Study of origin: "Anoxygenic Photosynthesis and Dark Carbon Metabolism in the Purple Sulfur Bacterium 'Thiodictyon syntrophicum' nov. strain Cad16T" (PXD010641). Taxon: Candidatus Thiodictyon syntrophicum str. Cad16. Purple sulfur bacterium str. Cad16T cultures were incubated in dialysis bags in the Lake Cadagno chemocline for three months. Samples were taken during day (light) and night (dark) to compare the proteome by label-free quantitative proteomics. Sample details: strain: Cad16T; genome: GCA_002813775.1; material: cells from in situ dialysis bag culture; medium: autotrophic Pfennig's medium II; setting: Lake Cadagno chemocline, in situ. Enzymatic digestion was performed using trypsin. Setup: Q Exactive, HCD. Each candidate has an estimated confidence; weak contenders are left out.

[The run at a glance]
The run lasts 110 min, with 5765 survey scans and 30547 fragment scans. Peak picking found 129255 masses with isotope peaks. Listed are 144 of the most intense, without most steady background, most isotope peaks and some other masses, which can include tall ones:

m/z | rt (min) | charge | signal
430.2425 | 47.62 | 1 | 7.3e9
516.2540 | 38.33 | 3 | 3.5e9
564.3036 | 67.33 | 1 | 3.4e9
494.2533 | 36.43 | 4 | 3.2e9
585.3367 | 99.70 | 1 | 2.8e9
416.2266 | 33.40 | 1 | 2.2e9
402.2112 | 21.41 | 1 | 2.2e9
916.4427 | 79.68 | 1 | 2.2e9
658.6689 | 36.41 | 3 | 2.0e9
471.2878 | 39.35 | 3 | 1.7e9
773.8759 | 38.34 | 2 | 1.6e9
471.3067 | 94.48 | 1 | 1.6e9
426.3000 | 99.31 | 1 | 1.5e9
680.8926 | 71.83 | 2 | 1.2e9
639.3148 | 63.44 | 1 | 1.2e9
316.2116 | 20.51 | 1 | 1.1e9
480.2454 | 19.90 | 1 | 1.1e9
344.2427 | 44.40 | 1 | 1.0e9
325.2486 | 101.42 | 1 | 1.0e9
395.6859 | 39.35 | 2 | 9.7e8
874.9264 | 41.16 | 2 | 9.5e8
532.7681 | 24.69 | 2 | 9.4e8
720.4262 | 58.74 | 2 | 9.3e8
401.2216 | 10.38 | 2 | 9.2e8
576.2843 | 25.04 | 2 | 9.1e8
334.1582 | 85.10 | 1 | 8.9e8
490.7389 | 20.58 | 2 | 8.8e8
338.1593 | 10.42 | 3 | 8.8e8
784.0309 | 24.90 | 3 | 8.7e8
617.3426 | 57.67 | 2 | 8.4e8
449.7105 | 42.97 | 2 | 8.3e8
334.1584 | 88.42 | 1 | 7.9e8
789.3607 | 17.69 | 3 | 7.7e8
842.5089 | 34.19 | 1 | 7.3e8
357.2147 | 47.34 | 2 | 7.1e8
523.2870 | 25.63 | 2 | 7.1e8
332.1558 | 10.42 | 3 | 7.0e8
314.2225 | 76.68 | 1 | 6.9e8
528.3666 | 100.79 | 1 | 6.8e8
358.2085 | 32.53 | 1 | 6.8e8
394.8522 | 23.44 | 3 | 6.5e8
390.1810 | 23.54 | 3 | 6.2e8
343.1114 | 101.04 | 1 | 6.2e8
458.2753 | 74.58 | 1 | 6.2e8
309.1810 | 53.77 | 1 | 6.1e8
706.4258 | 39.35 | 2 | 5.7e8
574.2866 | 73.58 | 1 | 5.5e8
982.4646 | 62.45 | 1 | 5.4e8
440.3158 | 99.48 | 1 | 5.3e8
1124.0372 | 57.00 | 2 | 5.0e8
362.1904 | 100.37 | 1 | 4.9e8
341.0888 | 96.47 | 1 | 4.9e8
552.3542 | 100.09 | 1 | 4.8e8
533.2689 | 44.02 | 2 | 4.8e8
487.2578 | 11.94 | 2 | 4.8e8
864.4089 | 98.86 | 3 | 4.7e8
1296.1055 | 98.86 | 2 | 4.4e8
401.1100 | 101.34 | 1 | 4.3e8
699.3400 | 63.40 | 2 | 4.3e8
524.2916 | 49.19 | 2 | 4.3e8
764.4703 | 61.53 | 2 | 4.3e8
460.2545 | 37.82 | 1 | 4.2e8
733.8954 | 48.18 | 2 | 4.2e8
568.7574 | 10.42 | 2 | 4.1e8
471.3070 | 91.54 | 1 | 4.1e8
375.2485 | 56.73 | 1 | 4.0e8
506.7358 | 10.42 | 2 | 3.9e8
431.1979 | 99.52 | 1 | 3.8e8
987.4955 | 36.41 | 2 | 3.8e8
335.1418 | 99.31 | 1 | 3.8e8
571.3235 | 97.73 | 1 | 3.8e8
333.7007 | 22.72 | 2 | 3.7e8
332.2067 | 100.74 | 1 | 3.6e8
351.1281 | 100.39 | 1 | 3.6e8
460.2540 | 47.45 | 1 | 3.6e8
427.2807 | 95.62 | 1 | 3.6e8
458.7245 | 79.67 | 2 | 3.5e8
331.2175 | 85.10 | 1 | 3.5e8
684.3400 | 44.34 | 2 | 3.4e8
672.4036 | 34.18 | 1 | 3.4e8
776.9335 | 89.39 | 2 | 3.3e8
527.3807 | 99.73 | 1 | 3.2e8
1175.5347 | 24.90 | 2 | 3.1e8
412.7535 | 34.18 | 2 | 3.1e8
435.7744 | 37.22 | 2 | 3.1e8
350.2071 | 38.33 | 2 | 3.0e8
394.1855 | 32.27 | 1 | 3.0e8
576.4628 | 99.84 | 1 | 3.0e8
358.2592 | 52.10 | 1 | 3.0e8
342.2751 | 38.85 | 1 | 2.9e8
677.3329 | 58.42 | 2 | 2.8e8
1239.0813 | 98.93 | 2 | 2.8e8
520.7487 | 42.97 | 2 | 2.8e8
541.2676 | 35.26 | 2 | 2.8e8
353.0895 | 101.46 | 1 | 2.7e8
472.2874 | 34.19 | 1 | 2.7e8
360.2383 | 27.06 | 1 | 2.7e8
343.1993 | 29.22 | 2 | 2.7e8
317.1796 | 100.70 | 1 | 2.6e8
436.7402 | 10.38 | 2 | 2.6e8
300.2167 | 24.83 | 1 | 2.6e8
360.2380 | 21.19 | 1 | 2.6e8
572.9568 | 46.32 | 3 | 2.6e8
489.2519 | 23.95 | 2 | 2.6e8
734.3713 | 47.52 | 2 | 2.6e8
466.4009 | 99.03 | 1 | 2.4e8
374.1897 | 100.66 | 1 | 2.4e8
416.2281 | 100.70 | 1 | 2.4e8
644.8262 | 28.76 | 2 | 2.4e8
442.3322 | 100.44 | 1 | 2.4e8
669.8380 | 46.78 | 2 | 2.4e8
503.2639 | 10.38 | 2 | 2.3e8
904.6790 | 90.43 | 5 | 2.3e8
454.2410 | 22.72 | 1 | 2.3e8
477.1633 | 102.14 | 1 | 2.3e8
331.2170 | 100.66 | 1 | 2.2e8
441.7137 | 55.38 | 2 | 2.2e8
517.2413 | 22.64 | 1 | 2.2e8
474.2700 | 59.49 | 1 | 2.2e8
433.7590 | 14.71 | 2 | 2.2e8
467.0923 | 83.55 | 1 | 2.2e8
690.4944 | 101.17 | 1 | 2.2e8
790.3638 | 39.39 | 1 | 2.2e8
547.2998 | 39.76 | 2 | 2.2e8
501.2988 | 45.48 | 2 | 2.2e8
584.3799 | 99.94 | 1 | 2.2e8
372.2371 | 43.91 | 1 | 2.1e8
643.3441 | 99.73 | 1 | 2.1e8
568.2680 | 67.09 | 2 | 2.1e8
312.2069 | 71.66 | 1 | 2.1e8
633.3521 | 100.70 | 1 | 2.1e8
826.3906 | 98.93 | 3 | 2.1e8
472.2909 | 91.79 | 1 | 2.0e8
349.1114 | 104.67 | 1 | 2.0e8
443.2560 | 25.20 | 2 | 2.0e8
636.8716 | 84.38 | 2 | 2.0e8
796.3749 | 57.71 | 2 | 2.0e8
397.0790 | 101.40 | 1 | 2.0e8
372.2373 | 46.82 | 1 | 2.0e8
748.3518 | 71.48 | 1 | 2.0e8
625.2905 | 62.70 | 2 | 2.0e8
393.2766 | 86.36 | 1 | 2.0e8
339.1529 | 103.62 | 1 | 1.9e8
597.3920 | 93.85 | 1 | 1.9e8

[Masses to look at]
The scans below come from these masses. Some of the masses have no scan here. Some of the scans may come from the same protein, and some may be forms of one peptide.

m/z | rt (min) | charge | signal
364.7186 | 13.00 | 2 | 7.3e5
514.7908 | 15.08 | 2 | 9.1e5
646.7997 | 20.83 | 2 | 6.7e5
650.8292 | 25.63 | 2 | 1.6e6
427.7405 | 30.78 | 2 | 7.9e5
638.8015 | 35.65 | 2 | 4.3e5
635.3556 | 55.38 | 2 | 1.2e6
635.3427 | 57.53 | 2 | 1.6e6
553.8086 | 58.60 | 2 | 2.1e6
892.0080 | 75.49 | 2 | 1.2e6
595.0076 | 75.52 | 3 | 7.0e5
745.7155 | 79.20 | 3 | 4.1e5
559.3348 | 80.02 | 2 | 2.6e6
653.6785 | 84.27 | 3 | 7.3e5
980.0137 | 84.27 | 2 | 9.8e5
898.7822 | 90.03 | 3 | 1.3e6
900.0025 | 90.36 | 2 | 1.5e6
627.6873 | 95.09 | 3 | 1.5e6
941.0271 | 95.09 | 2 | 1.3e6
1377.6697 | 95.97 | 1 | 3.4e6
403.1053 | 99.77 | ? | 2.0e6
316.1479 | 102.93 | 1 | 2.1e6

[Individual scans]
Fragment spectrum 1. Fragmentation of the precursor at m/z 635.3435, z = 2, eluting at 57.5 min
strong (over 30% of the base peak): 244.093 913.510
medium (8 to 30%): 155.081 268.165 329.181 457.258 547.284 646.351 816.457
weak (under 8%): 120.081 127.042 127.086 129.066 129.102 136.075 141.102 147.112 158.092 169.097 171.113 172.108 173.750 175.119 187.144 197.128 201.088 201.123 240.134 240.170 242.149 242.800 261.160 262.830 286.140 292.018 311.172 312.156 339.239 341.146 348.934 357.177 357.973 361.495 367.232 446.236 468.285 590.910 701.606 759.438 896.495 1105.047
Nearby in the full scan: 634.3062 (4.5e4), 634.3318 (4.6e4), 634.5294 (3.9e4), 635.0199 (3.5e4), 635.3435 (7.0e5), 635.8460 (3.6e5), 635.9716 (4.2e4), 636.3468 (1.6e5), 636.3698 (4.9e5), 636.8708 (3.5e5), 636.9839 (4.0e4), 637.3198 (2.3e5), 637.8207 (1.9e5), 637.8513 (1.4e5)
Ions assigned: 175.119 y1 +R | 446.236 y4 +AAE | 547.284 y5 +T | 646.351 y6 +V | 759.438 y7 +L | 816.457 y8 +G | 913.510 y9 +P | 457.258 y9++ | 129.066 b2 +AG | 244.093 b3 +D | 357.177 b4 +L | 158.092 y1-NH3 | 329.181 a4 | 127.086 int. PG-CO | 155.081 int. PG | 171.113 int. GL | 201.088 int. AE | 201.123 int. VT | 268.165 int. LPG | 286.140 int. GDL | 367.232 int. PGLV | 468.285 int. PGLVT
Proposed peptides:
1. AGDLPGLVTAAER 99%
Source protein: Uncharacterized protein (THSYN_22205, A0A2K8UCR9, Candidatus Thiodictyon)

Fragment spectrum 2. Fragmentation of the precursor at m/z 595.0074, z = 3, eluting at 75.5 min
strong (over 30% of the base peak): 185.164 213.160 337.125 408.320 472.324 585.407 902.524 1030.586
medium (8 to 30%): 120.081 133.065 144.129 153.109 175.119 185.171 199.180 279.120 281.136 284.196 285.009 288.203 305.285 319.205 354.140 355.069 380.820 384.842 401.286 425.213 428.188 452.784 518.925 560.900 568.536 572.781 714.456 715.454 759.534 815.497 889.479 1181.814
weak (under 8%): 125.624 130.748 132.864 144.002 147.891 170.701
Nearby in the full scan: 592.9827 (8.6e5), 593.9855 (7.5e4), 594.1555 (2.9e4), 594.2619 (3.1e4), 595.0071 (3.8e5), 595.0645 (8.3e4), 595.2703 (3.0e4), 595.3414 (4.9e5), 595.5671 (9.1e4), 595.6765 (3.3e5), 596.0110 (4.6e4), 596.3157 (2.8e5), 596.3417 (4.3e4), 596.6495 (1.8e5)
Ions assigned: 175.119 y1 +R | 288.203 y2 +L | 401.286 y3 +L | 472.324 y4 +A | 585.407 y5 +L | 714.456 y6 +E | 815.497 y7 +T | 902.524 y8 +S | 1030.586 y9 +Q | 213.160 b2 +LV | 284.196 b3 +A | 185.164 a2
Proposed peptides:
1. LVAAGGNGLQSTELALLR 99%
Source protein: Uncharacterized protein (THSYN_22205, A0A2K8UCR9, Candidatus Thiodictyon)

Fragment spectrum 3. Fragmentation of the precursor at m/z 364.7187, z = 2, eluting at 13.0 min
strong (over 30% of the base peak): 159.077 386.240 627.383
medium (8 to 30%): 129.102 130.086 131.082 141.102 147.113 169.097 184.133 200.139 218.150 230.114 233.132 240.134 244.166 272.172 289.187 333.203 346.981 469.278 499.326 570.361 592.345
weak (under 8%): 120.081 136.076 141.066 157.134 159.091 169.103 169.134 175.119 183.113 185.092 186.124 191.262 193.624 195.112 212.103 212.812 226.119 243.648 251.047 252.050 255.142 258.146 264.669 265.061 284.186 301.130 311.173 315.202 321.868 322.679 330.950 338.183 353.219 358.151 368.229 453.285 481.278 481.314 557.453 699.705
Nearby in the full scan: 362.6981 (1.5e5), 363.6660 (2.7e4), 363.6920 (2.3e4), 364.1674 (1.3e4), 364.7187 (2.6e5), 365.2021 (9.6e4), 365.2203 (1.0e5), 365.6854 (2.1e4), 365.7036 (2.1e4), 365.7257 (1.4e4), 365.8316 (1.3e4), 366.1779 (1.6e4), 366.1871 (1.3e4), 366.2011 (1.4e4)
Ions assigned: 147.113 y1 +K | 218.150 y2 +A | 289.187 y3 +A | 386.240 y4 +P | 193.624 y4++ | 499.326 y5 +L | 570.361 y6 +A | 627.383 y7 +G | 159.077 b2 +TG | 230.114 b3 +A | 129.102 y1-H2O | 130.086 y1-NH3 | 200.139 y2-H2O | 368.229 y4-H2O | 141.066 b2-H2O | 212.103 b3-H2O | 131.082 a2 | 141.102 int. PA-CO | 169.097 int. PA | 240.134 int. PAA | 353.219 int. ALPA
Proposed peptides:
1. TGALPAAK 99%
Source protein: Uncharacterized protein (THSYN_22205, A0A2K8UCR9, Candidatus Thiodictyon)

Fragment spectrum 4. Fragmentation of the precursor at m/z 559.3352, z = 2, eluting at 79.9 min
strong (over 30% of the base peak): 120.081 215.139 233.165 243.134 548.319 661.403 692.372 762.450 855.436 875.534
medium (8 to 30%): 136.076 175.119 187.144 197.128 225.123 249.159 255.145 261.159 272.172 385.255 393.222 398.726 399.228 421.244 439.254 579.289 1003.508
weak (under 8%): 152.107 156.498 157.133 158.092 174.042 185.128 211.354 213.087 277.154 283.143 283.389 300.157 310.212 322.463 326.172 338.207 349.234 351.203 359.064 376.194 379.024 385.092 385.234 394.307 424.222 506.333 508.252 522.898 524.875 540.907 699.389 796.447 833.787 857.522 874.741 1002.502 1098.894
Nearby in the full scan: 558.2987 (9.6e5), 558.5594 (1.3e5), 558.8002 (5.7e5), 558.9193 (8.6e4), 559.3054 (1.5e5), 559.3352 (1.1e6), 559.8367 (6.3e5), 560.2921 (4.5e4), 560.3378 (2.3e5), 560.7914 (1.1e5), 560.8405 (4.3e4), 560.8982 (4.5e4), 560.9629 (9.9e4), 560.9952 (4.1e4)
Ions assigned: 175.119 y1 +R | 272.172 y2 +P | 385.255 y3 +L | 548.319 y4 +Y | 661.403 y5 +L | 762.450 y6 +T | 875.534 y7 +L | 243.134 b2 +EL | 158.092 y1-NH3 | 255.145 y2-NH3 | 857.522 y7-H2O | 225.123 b2-H2O | 338.207 b3-H2O | 439.254 b4-H2O | 215.139 a2 | 249.159 int. LY-CO | 277.154 int. LY | 136.076 Y immonium
Proposed peptides:
1. ELLTLYLPR 99%
Source protein: Uncharacterized protein (THSYN_22205, A0A2K8UCR9, Candidatus Thiodictyon)
Apparently also in the isolation window: IFYLADAFR [z=2] - 261.159 b2 | 393.222 y3 | 424.222 b3 | 508.252 y4 | 579.289 y5 | 692.372 y6 | 855.436 y7 | 1002.502 y8

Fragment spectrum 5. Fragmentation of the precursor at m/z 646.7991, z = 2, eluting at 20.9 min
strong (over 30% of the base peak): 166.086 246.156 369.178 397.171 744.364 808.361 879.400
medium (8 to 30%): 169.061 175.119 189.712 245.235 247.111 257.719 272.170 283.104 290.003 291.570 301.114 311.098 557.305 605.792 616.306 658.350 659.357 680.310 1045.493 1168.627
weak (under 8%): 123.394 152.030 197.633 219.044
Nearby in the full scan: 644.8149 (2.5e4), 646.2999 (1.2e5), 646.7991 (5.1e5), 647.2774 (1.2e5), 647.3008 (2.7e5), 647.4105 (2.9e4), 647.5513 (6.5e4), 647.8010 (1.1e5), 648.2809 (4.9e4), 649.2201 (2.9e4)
Ions assigned: 175.119 y1 +R | 680.310 y6 | 808.361 y8 +GA | 879.400 y9 +A | 301.114 b3 +QGD | 616.306 y6-CH4SO | 744.364 y8-CH4SO | 169.061 b2-NH3 | 283.104 b3-H2O | 397.171 b4-NH3
Proposed peptides:
1. QGDLAGAETAM(+15.99)GR 90%
Source protein: Uncharacterized protein (THSYN_22205, A0A2K8UCR9, Candidatus Thiodictyon)

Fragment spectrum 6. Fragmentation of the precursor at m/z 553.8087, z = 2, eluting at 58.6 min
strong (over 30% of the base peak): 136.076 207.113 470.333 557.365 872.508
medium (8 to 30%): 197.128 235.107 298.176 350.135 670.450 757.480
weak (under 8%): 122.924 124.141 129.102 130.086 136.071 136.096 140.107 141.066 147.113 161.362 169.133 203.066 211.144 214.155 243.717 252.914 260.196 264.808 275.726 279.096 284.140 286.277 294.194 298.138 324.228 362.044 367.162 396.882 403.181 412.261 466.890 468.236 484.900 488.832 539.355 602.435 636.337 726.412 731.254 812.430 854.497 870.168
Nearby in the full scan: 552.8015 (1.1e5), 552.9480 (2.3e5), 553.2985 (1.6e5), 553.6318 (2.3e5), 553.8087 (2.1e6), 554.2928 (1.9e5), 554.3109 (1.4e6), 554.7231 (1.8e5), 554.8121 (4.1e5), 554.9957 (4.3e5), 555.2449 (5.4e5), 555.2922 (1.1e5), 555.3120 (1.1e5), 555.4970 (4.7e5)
Ions assigned: 147.113 y1 +K | 260.196 y2 +L | 470.333 y4 +PL | 557.365 y5 +S | 670.450 y6 +I | 757.480 y7 +S | 872.508 y8 +D | 235.107 b2 +AY | 350.135 b3 +D | 129.102 y1-H2O | 130.086 y1-NH3 | 539.355 y5-H2O | 854.497 y8-H2O | 207.113 a2 | 203.066 int. DS | 211.144 int. PL | 279.096 int. YD | 298.176 int. ISP | 324.228 int. PLL | 403.181 int. DSIS | 136.076 Y immonium
Proposed peptides:
1. AYDSISPLLK 99%
Source protein: Uncharacterized protein (THSYN_22205, A0A2K8UCR9, Candidatus Thiodictyon)

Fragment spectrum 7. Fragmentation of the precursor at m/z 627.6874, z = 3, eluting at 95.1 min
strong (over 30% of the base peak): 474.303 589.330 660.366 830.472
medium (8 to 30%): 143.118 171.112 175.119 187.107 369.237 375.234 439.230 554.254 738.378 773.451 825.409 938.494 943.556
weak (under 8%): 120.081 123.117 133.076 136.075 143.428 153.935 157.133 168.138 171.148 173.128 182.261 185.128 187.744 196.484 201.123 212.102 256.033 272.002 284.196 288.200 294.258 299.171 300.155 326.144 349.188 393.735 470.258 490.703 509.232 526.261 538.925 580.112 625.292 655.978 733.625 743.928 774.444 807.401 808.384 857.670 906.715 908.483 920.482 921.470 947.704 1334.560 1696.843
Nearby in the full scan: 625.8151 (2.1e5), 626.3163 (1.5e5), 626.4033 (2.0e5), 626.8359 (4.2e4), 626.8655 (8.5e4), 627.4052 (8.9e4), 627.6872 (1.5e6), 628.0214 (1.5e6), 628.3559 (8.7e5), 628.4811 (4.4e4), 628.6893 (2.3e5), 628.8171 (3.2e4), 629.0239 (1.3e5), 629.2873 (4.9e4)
Ions assigned: 175.119 y1 +R | 288.200 y2 +L | 375.234 y3 +S | 474.303 y4 +V | 589.330 y5 +D | 660.366 y6 +A | 773.451 y7 +L | 830.472 y8 +G | 943.556 y9 +I | 201.123 b2 +LS | 526.261 b5 +PNN | 825.409 b8 +LDA | 938.494 b9 +L | 509.232 b5-NH3 | 807.401 b8-H2O | 808.384 b8-NH3 | 920.482 b9-H2O | 921.470 b9-NH3 | 173.128 a2 | 143.118 int. IG-CO | 157.133 int. AL-CO | 171.112 int. IG | 185.128 int. AL | 187.107 int. VS | 212.102 int. PN | 284.196 int. LIG | 300.155 int. LDA | 326.144 int. PNN | 439.230 int. PNNL | 554.254 int. PNNLD | 625.292 int. PNNLDA
Proposed peptides:
1. LSPNNLDALIGLADVSLR 99%
Source protein: Uncharacterized protein (THSYN_22205, A0A2K8UCR9, Candidatus Thiodictyon)

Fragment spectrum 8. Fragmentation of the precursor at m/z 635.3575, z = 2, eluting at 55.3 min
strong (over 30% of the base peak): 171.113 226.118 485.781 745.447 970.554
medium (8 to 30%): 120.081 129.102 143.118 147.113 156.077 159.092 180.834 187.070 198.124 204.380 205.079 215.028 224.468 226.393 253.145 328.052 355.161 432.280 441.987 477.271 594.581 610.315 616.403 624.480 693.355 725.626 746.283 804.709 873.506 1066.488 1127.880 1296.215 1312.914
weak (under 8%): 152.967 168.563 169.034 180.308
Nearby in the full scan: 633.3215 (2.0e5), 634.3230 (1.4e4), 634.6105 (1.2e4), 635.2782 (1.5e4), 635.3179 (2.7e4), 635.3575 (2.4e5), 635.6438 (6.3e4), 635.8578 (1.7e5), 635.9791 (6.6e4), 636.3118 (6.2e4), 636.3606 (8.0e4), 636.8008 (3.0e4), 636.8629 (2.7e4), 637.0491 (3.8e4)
Ions assigned: 147.113 y1 +K | 432.280 y4 +ATL | 616.403 y6 +AL | 745.447 y7 +E | 873.506 y8 +Q | 970.554 y9 +P | 485.781 y9++ | 171.113 b2 +LG | 129.102 y1-H2O | 477.271 y9-NH3++ | 143.118 a2 | 187.070 int. GE | 198.124 int. PQ-CO | 226.118 int. PQ | 355.161 int. EPQ | 610.315 int. PQEALA
Proposed peptides:
1. LGEPQEALATLK 99%
Source protein: Uncharacterized protein (THSYN_22205, A0A2K8UCR9, Candidatus Thiodictyon)

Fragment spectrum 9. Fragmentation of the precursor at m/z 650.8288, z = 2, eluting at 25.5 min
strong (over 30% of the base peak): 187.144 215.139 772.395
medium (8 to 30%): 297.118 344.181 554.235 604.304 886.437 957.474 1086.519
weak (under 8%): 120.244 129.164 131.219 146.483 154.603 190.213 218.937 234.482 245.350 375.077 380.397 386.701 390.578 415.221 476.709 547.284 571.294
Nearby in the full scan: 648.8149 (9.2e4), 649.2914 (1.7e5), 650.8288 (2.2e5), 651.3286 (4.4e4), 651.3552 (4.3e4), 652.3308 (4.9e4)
Ions assigned: 547.284 y5 | 604.304 y6 +G | 772.395 y8 +PA | 386.701 y8++ | 886.437 y9 +N | 957.474 y10 +A | 1086.519 y11 +E | 215.139 b2 +TL | 344.181 b3 +E | 415.221 b4 +A | 187.144 a2
Proposed peptides:
1. TLEANPAGAEATR 99%
Source protein: Uncharacterized protein (THSYN_22205, A0A2K8UCR9, Candidatus Thiodictyon)

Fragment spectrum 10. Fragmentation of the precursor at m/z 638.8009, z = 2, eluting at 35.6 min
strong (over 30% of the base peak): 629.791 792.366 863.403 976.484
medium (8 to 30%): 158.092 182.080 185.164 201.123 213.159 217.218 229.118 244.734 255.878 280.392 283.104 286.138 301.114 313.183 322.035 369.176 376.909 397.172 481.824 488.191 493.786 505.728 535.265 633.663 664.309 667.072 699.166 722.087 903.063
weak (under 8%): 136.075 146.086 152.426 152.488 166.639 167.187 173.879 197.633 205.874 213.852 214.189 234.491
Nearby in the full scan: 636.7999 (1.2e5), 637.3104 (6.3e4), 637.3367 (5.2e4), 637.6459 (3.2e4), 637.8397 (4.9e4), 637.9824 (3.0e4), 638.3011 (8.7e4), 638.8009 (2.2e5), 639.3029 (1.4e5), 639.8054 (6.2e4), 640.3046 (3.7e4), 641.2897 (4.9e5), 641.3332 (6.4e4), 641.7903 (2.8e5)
Relative to scan 5, this peptide measures about 16.00 Da lighter. Shared peaks include scan 5's b3. Moved by the same mass: that scan's y6 to 664.309, y8 to 792.366, y9 to 863.403.
Ions assigned: 535.265 y5 | 664.309 y6 +E | 792.366 y8 +GA | 863.403 y9 +A | 976.484 y10 +L | 301.114 b3 +QGD | 283.104 b3-H2O | 397.172 b4-NH3 | 158.092 a2 | 629.791 parent-H2O++ | 201.123 int. DL-CO | 229.118 int. DL | 286.138 int. GDL
Proposed peptides:
1. QGDLAGAETAMGR 90%
Source protein: Uncharacterized protein (THSYN_22205, A0A2K8UCR9, Candidatus Thiodictyon)

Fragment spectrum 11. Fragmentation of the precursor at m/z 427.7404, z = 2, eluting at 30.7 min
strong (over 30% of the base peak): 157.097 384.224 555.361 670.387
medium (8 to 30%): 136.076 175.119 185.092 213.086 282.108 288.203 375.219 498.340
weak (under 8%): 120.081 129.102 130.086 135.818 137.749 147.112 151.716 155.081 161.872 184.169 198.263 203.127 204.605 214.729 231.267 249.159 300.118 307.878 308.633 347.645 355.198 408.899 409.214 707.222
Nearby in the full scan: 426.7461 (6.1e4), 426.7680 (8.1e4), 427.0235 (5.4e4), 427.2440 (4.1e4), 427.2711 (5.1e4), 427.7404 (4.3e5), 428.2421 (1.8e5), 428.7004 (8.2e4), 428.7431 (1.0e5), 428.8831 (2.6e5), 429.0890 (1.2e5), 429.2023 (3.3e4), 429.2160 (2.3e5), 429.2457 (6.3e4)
Ions assigned: 175.119 y1 +R | 288.203 y2 +L | 498.340 y4 +PL | 555.361 y5 +G | 670.387 y6 +D | 384.224 y7++ +P | 185.092 b2 +SP | 300.118 b3 +D | 375.219 y7-H2O++ | 282.108 b3-H2O | 157.097 a2 | 155.081 int. GP | 213.086 int. PD
Proposed peptides:
1. SPDGPLLR 99%
Source protein: Uncharacterized protein (THSYN_22205, A0A2K8UCR9, Candidatus Thiodictyon)

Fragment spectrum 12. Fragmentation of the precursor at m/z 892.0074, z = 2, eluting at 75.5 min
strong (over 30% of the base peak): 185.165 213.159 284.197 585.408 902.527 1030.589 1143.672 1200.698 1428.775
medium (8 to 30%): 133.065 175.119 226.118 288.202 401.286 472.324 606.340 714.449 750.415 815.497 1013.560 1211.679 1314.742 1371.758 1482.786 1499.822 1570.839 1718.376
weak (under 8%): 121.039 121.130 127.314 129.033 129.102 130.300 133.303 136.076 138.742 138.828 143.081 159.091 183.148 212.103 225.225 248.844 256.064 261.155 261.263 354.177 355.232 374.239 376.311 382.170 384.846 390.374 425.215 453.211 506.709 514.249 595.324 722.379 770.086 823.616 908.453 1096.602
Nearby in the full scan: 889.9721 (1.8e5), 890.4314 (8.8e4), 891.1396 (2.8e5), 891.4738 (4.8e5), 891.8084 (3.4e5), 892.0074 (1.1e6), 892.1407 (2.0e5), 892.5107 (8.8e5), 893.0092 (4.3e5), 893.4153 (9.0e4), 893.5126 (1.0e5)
Same neutral mass as scan 2, at another charge and at about the same time. Shared peaks include scan 2's y2, y3, y4, y5, y6, y7, y8 and y9.
Ions assigned: 175.119 y1 +R | 288.202 y2 +L | 401.286 y3 +L | 472.324 y4 +A | 585.408 y5 +L | 714.449 y6 +E | 815.497 y7 +T | 902.527 y8 +S | 1030.589 y9 +Q | 1143.672 y10 +L | 1200.698 y11 +G | 1314.742 y12 +N | 1371.758 y13 +G | 1428.775 y14 +G | 1499.822 y15 +A | 750.415 y15++ | 1570.839 y16 +A | 213.159 b2 +LV | 284.197 b3 +A | 355.232 b4 +A | 1013.560 y9-NH3 | 1482.786 y15-NH3 | 185.165 a2 | 143.081 int. AA
Proposed peptides:
1. LVAAGGNGLQSTELALLR 99%
Source protein: Uncharacterized protein (THSYN_22205, A0A2K8UCR9, Candidatus Thiodictyon)

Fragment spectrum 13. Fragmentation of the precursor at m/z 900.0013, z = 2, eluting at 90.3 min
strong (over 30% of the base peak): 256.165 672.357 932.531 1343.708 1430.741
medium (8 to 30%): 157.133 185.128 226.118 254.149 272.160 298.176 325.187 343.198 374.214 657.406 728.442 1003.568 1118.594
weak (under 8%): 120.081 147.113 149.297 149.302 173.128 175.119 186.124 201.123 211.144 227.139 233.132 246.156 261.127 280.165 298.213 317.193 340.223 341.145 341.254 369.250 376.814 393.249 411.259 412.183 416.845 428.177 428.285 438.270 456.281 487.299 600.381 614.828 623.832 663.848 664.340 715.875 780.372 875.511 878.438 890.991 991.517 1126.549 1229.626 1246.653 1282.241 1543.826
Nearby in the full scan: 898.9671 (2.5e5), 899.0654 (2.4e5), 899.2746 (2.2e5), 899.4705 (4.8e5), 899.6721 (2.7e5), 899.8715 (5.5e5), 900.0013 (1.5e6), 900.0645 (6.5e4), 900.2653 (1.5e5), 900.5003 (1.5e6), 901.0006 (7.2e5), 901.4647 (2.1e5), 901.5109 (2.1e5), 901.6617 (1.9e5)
Ions assigned: 175.119 y1 +R | 246.156 y2 +A | 317.193 y3 +A | 374.214 y4 +G | 487.299 y5 +L | 600.381 y6 +L | 657.406 y7 +G | 728.442 y8 +A | 875.511 y9 +F | 932.531 y10 +G | 1003.568 y11 +A | 1118.594 y12 +D | 1246.653 y13 +Q | 623.832 y13++ | 1343.708 y14 +P | 672.357 y14++ | 1430.741 y15 +S | 715.875 y15++ | 1543.826 y16 +L | 185.128 b2 +AL | 256.165 b3 +A | 369.250 b4 +L | 456.281 b5 +S | 1229.626 y13-NH3 | 614.828 y13-H2O++ | 663.848 y14-NH3++ | 438.270 b5-H2O | 157.133 a2 | 341.254 a4 | 428.285 a5 | 890.991 parent-H2O++ | 173.128 int. LS-CO | 201.123 int. LS | 226.118 int. PQ | 254.149 int. ALS-H2O | 272.160 int. ALS | 280.165 int. LSP-H2O | 298.176 int. LSP | 298.213 int. LAL | 341.145 int. PQD | 412.183 int. PQDA | 428.177 int. SPQD | 120.081 F immonium
Proposed peptides:
1. ALALSPQDAGFAGLLGAAR 90%
Source protein: Uncharacterized protein (THSYN_22205, A0A2K8UCR9, Candidatus Thiodictyon)

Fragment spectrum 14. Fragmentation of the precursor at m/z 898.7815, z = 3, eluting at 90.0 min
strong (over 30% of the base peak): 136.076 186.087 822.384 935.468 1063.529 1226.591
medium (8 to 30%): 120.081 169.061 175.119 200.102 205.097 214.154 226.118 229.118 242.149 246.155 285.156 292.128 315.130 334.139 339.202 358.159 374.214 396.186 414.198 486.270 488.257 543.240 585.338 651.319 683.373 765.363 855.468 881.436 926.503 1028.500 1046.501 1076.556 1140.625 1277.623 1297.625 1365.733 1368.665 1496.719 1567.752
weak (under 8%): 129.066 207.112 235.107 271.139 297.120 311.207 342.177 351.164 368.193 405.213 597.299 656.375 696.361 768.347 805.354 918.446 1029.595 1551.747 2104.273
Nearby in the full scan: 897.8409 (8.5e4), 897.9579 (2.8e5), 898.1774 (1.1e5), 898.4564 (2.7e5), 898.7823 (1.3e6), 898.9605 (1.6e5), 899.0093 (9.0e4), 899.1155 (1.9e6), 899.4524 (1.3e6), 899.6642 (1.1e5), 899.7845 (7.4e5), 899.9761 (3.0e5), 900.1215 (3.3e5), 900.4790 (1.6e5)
Ions assigned: 175.119 y1 +R | 246.155 y2 +A | 374.214 y3 +Q | 488.257 y4 +N | 651.319 y5 +Y | 765.363 y6 +N | 822.384 y7 +G | 935.468 y8 +L | 1063.529 y9 +Q | 1226.591 y10 +Y | 1297.625 y11 +A | 1368.665 y12 +A | 1496.719 y14 +GA | 1567.752 y15 +A | 1076.556 y21++ | 186.087 b2 +GQ | 285.156 b3 +V | 414.198 b4 +E | 543.240 b5 +E | 768.347 b8 +PGA | 881.436 b9 +L | 1028.500 b10 +F | 805.354 y7-NH3 | 918.446 y8-NH3 | 1046.501 y9-NH3 | 169.061 b2-NH3 | 396.186 b4-H2O | 129.066 int. GA | 200.102 int. QA | 207.112 int. AY-CO | 214.154 int. QL-CO | 226.118 int. PGA | 229.118 int. VE | 235.107 int. AY | 242.149 int. QL | 271.139 int. AGAA | 292.128 int. YQ | 339.202 int. PGAL | 358.159 int. VEE | 405.213 int. YQL | 486.270 int. PGALF | 585.338 int. PGALFV | 120.081 F immonium | 136.076 Y immonium
Proposed peptides:
1. GQVEEPGALFVAGAAAYQLGNYNQAR 99%
Source protein: Uncharacterized protein (THSYN_22205, A0A2K8UCR9, Candidatus Thiodictyon)

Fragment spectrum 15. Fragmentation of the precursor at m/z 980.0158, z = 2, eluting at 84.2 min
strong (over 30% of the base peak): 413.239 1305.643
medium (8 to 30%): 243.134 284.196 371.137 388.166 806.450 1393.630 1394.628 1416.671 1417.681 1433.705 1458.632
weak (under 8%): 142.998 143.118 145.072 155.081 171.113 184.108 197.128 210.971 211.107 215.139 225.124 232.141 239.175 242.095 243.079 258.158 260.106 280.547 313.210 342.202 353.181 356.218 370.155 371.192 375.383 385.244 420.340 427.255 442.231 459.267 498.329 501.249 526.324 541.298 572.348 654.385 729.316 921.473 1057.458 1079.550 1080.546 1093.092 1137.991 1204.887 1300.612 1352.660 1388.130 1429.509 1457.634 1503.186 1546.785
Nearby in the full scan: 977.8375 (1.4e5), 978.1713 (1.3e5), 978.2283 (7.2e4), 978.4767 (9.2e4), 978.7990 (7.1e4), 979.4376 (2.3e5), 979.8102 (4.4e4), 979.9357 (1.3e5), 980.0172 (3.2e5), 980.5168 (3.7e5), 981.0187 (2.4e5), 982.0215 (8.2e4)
Ions assigned: 232.141 y2 +GR | 459.267 y4 +NL | 572.348 y5 +L | 806.450 y7 +AY | 921.473 y8 +D | 1079.550 y10 +SA | 1305.643 y12 +PE | 1433.705 y13 +Q | 1546.785 y14 +L | 171.113 b2 +AV | 284.196 b3 +I | 413.239 b4 +E | 526.324 b5 +L | 654.385 b6 +Q | 1416.671 y13-NH3 | 143.118 a2 | 385.244 a4 | 498.329 a5 | 215.139 int. IE-CO | 225.124 int. IE-H2O | 243.134 int. IE | 342.202 int. VIE | 353.181 int. ELQ-H2O | 356.218 int. IEL | 371.192 int. ELQ | 1080.546 y10 isotope | 1417.681 y13-NH3 isotope
Proposed peptides:
1. AVIELQPESADAYLNLGR 99%
Source protein: Uncharacterized protein (THSYN_22205, A0A2K8UCR9, Candidatus Thiodictyon)

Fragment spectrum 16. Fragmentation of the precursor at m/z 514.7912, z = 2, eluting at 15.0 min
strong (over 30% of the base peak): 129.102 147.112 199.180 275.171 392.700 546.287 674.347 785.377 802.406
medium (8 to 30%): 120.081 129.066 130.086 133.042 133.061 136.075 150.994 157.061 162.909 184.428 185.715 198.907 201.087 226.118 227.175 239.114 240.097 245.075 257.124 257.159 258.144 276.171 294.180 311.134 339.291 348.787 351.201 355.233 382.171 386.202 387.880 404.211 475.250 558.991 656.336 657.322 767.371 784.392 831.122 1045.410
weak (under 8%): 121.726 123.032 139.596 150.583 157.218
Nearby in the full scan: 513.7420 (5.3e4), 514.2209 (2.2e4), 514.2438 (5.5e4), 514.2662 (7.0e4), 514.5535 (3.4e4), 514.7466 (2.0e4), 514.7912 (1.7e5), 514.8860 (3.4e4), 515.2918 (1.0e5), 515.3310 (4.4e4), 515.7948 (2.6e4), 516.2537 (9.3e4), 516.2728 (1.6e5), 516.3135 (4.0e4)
Ions assigned: 147.112 y1 +K | 275.171 y2 +Q | 404.211 y3 +E | 475.250 y4 +A | 546.287 y5 +A | 674.347 y6 +Q | 802.406 y7 +Q | 227.175 b2 +LL | 355.233 b3 +Q | 129.102 y1-H2O | 130.086 y1-NH3 | 257.159 y2-H2O | 258.144 y2-NH3 | 386.202 y3-H2O | 656.336 y6-H2O | 657.322 y6-NH3 | 784.392 y7-H2O | 785.377 y7-NH3 | 392.700 y7-H2O++ | 199.180 a2 | 201.087 int. AE | 257.124 int. QQ
Proposed peptides:
1. LLQQAAEQK 99%
Source protein: Uncharacterized protein (THSYN_22205, A0A2K8UCR9, Candidatus Thiodictyon)

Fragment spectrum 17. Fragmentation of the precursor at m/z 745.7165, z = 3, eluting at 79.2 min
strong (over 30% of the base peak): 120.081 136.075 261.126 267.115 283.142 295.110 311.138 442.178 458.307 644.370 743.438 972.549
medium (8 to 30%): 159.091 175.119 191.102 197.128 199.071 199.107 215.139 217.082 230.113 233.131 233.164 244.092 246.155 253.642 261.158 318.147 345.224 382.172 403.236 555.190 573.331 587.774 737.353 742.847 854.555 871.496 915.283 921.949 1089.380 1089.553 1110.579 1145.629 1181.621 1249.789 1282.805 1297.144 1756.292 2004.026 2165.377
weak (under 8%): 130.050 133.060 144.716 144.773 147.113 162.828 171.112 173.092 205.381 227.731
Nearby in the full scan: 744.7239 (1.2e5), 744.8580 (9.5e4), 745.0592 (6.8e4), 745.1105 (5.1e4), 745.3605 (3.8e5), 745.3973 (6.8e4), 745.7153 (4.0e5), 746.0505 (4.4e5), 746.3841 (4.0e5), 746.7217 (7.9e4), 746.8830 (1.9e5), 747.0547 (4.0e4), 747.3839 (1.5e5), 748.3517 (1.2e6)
Ions assigned: 175.119 y1 +R | 246.155 y2 +A | 345.224 y3 +V | 458.307 y4 +L | 573.331 y5 +D | 644.370 y6 +A | 743.438 y7 +V | 871.496 y8 +Q | 972.549 y9 +T | 261.126 b2 +M(+15.99)L | 318.147 b3 +G | 197.128 b2-CH4SO | 233.131 a2
Proposed peptides:
1. M(+15.99)LGLGSATSEQTATQVADLVAR 99%
Source protein: Uncharacterized protein (THSYN_22205, A0A2K8UCR9, Candidatus Thiodictyon)

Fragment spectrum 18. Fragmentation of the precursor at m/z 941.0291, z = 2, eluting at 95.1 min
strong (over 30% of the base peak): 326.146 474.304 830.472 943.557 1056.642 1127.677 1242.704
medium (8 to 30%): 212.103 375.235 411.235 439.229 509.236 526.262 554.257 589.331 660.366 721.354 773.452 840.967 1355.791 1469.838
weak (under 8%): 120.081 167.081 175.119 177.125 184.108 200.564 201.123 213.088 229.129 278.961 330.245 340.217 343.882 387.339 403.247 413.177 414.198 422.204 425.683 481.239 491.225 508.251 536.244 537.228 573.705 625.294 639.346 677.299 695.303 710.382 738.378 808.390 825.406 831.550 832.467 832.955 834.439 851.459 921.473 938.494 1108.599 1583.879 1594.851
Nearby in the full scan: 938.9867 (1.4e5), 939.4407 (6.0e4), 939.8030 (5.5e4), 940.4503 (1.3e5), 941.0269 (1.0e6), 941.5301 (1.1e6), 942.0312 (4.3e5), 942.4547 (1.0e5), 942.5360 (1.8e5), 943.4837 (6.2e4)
The same neutral mass as scan 7, at another charge and at about the same time. The peaks in common include scan 7's y1, y3, y4, y5, y6, y7, y8 and y9.
Ions assigned: 175.119 y1 +R | 375.235 y3 +SL | 474.304 y4 +V | 589.331 y5 +D | 660.366 y6 +A | 773.452 y7 +L | 830.472 y8 +G | 943.557 y9 +I | 1056.642 y10 +L | 1127.677 y11 +A | 1242.704 y12 +D | 1355.791 y13 +L | 1469.838 y14 +N | 1583.879 y15 +N | 840.967 y16++ +P | 201.123 b2 +LS | 526.262 b5 +PNN | 639.346 b6 +L | 825.406 b8 +DA | 938.494 b9 +L | 1108.599 b11 +IG | 508.251 b5-H2O | 509.236 b5-NH3 | 808.390 b8-NH3 | 921.473 b9-NH3 | 184.108 int. PN-CO | 212.103 int. PN | 326.146 int. PNN | 413.177 int. SPNN | 414.198 int. NLDA | 439.229 int. PNNL | 554.257 int. PNNLD | 625.294 int. PNNLDA
Proposed peptides:
1. LSPNNLDALIGLADVSLR 99%
Source protein: Uncharacterized protein (THSYN_22205, A0A2K8UCR9, Candidatus Thiodictyon)

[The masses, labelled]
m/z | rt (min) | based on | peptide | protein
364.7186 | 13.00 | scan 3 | TGALPAAK | Uncharacterized protein (A0A2K8UCR9)
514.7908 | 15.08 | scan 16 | LLQQAAEQK | Uncharacterized protein (A0A2K8UCR9)
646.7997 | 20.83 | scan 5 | QGDLAGAETAM(+15.99)GR | Uncharacterized protein (A0A2K8UCR9)
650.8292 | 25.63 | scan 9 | TLEANPAGAEATR | Uncharacterized protein (A0A2K8UCR9)
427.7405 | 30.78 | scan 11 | SPDGPLLR | Uncharacterized protein (A0A2K8UCR9)
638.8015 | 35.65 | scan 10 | QGDLAGAETAMGR | Uncharacterized protein (A0A2K8UCR9)
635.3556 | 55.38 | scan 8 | LGEPQEALATLK | Uncharacterized protein (A0A2K8UCR9)
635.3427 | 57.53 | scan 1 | AGDLPGLVTAAER | Uncharacterized protein (A0A2K8UCR9)
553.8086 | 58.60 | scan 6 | AYDSISPLLK | Uncharacterized protein (A0A2K8UCR9)
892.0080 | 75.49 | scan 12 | LVAAGGNGLQSTELALLR | Uncharacterized protein (A0A2K8UCR9)
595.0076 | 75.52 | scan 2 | LVAAGGNGLQSTELALLR | Uncharacterized protein (A0A2K8UCR9)
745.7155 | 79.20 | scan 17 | M(+15.99)LGLGSATSEQTATQVADLVAR | Uncharacterized protein (A0A2K8UCR9)
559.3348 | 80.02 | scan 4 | ELLTLYLPR | Uncharacterized protein (A0A2K8UCR9)
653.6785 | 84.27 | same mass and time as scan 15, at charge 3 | AVIELQPESADAYLNLGR | Uncharacterized protein (A0A2K8UCR9)
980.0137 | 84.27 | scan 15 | AVIELQPESADAYLNLGR | Uncharacterized protein (A0A2K8UCR9)
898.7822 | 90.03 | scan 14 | GQVEEPGALFVAGAAAYQLGNYNQAR | Uncharacterized protein (A0A2K8UCR9)
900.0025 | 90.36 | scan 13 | ALALSPQDAGFAGLLGAAR | Uncharacterized protein (A0A2K8UCR9)
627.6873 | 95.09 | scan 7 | LSPNNLDALIGLADVSLR | Uncharacterized protein (A0A2K8UCR9)
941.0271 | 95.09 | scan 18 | LSPNNLDALIGLADVSLR | Uncharacterized protein (A0A2K8UCR9)
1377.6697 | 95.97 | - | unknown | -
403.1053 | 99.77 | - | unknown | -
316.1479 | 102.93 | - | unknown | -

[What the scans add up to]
- Scans 1, 2, 3, 4, 5, 6, 7, 8, 9, 10, 11, 12, 13, 14, 15, 16, 17 and 18: 15 peptides of Uncharacterized protein (THSYN_22205, A0A2K8UCR9, Candidatus Thiodictyon). These scans cover residues 289-333, 351-362, 397-415, 431-448, 453-465, 473-480, 487-494, 503-533, 633-650, 688-722 and 857-865 of its 870 residues.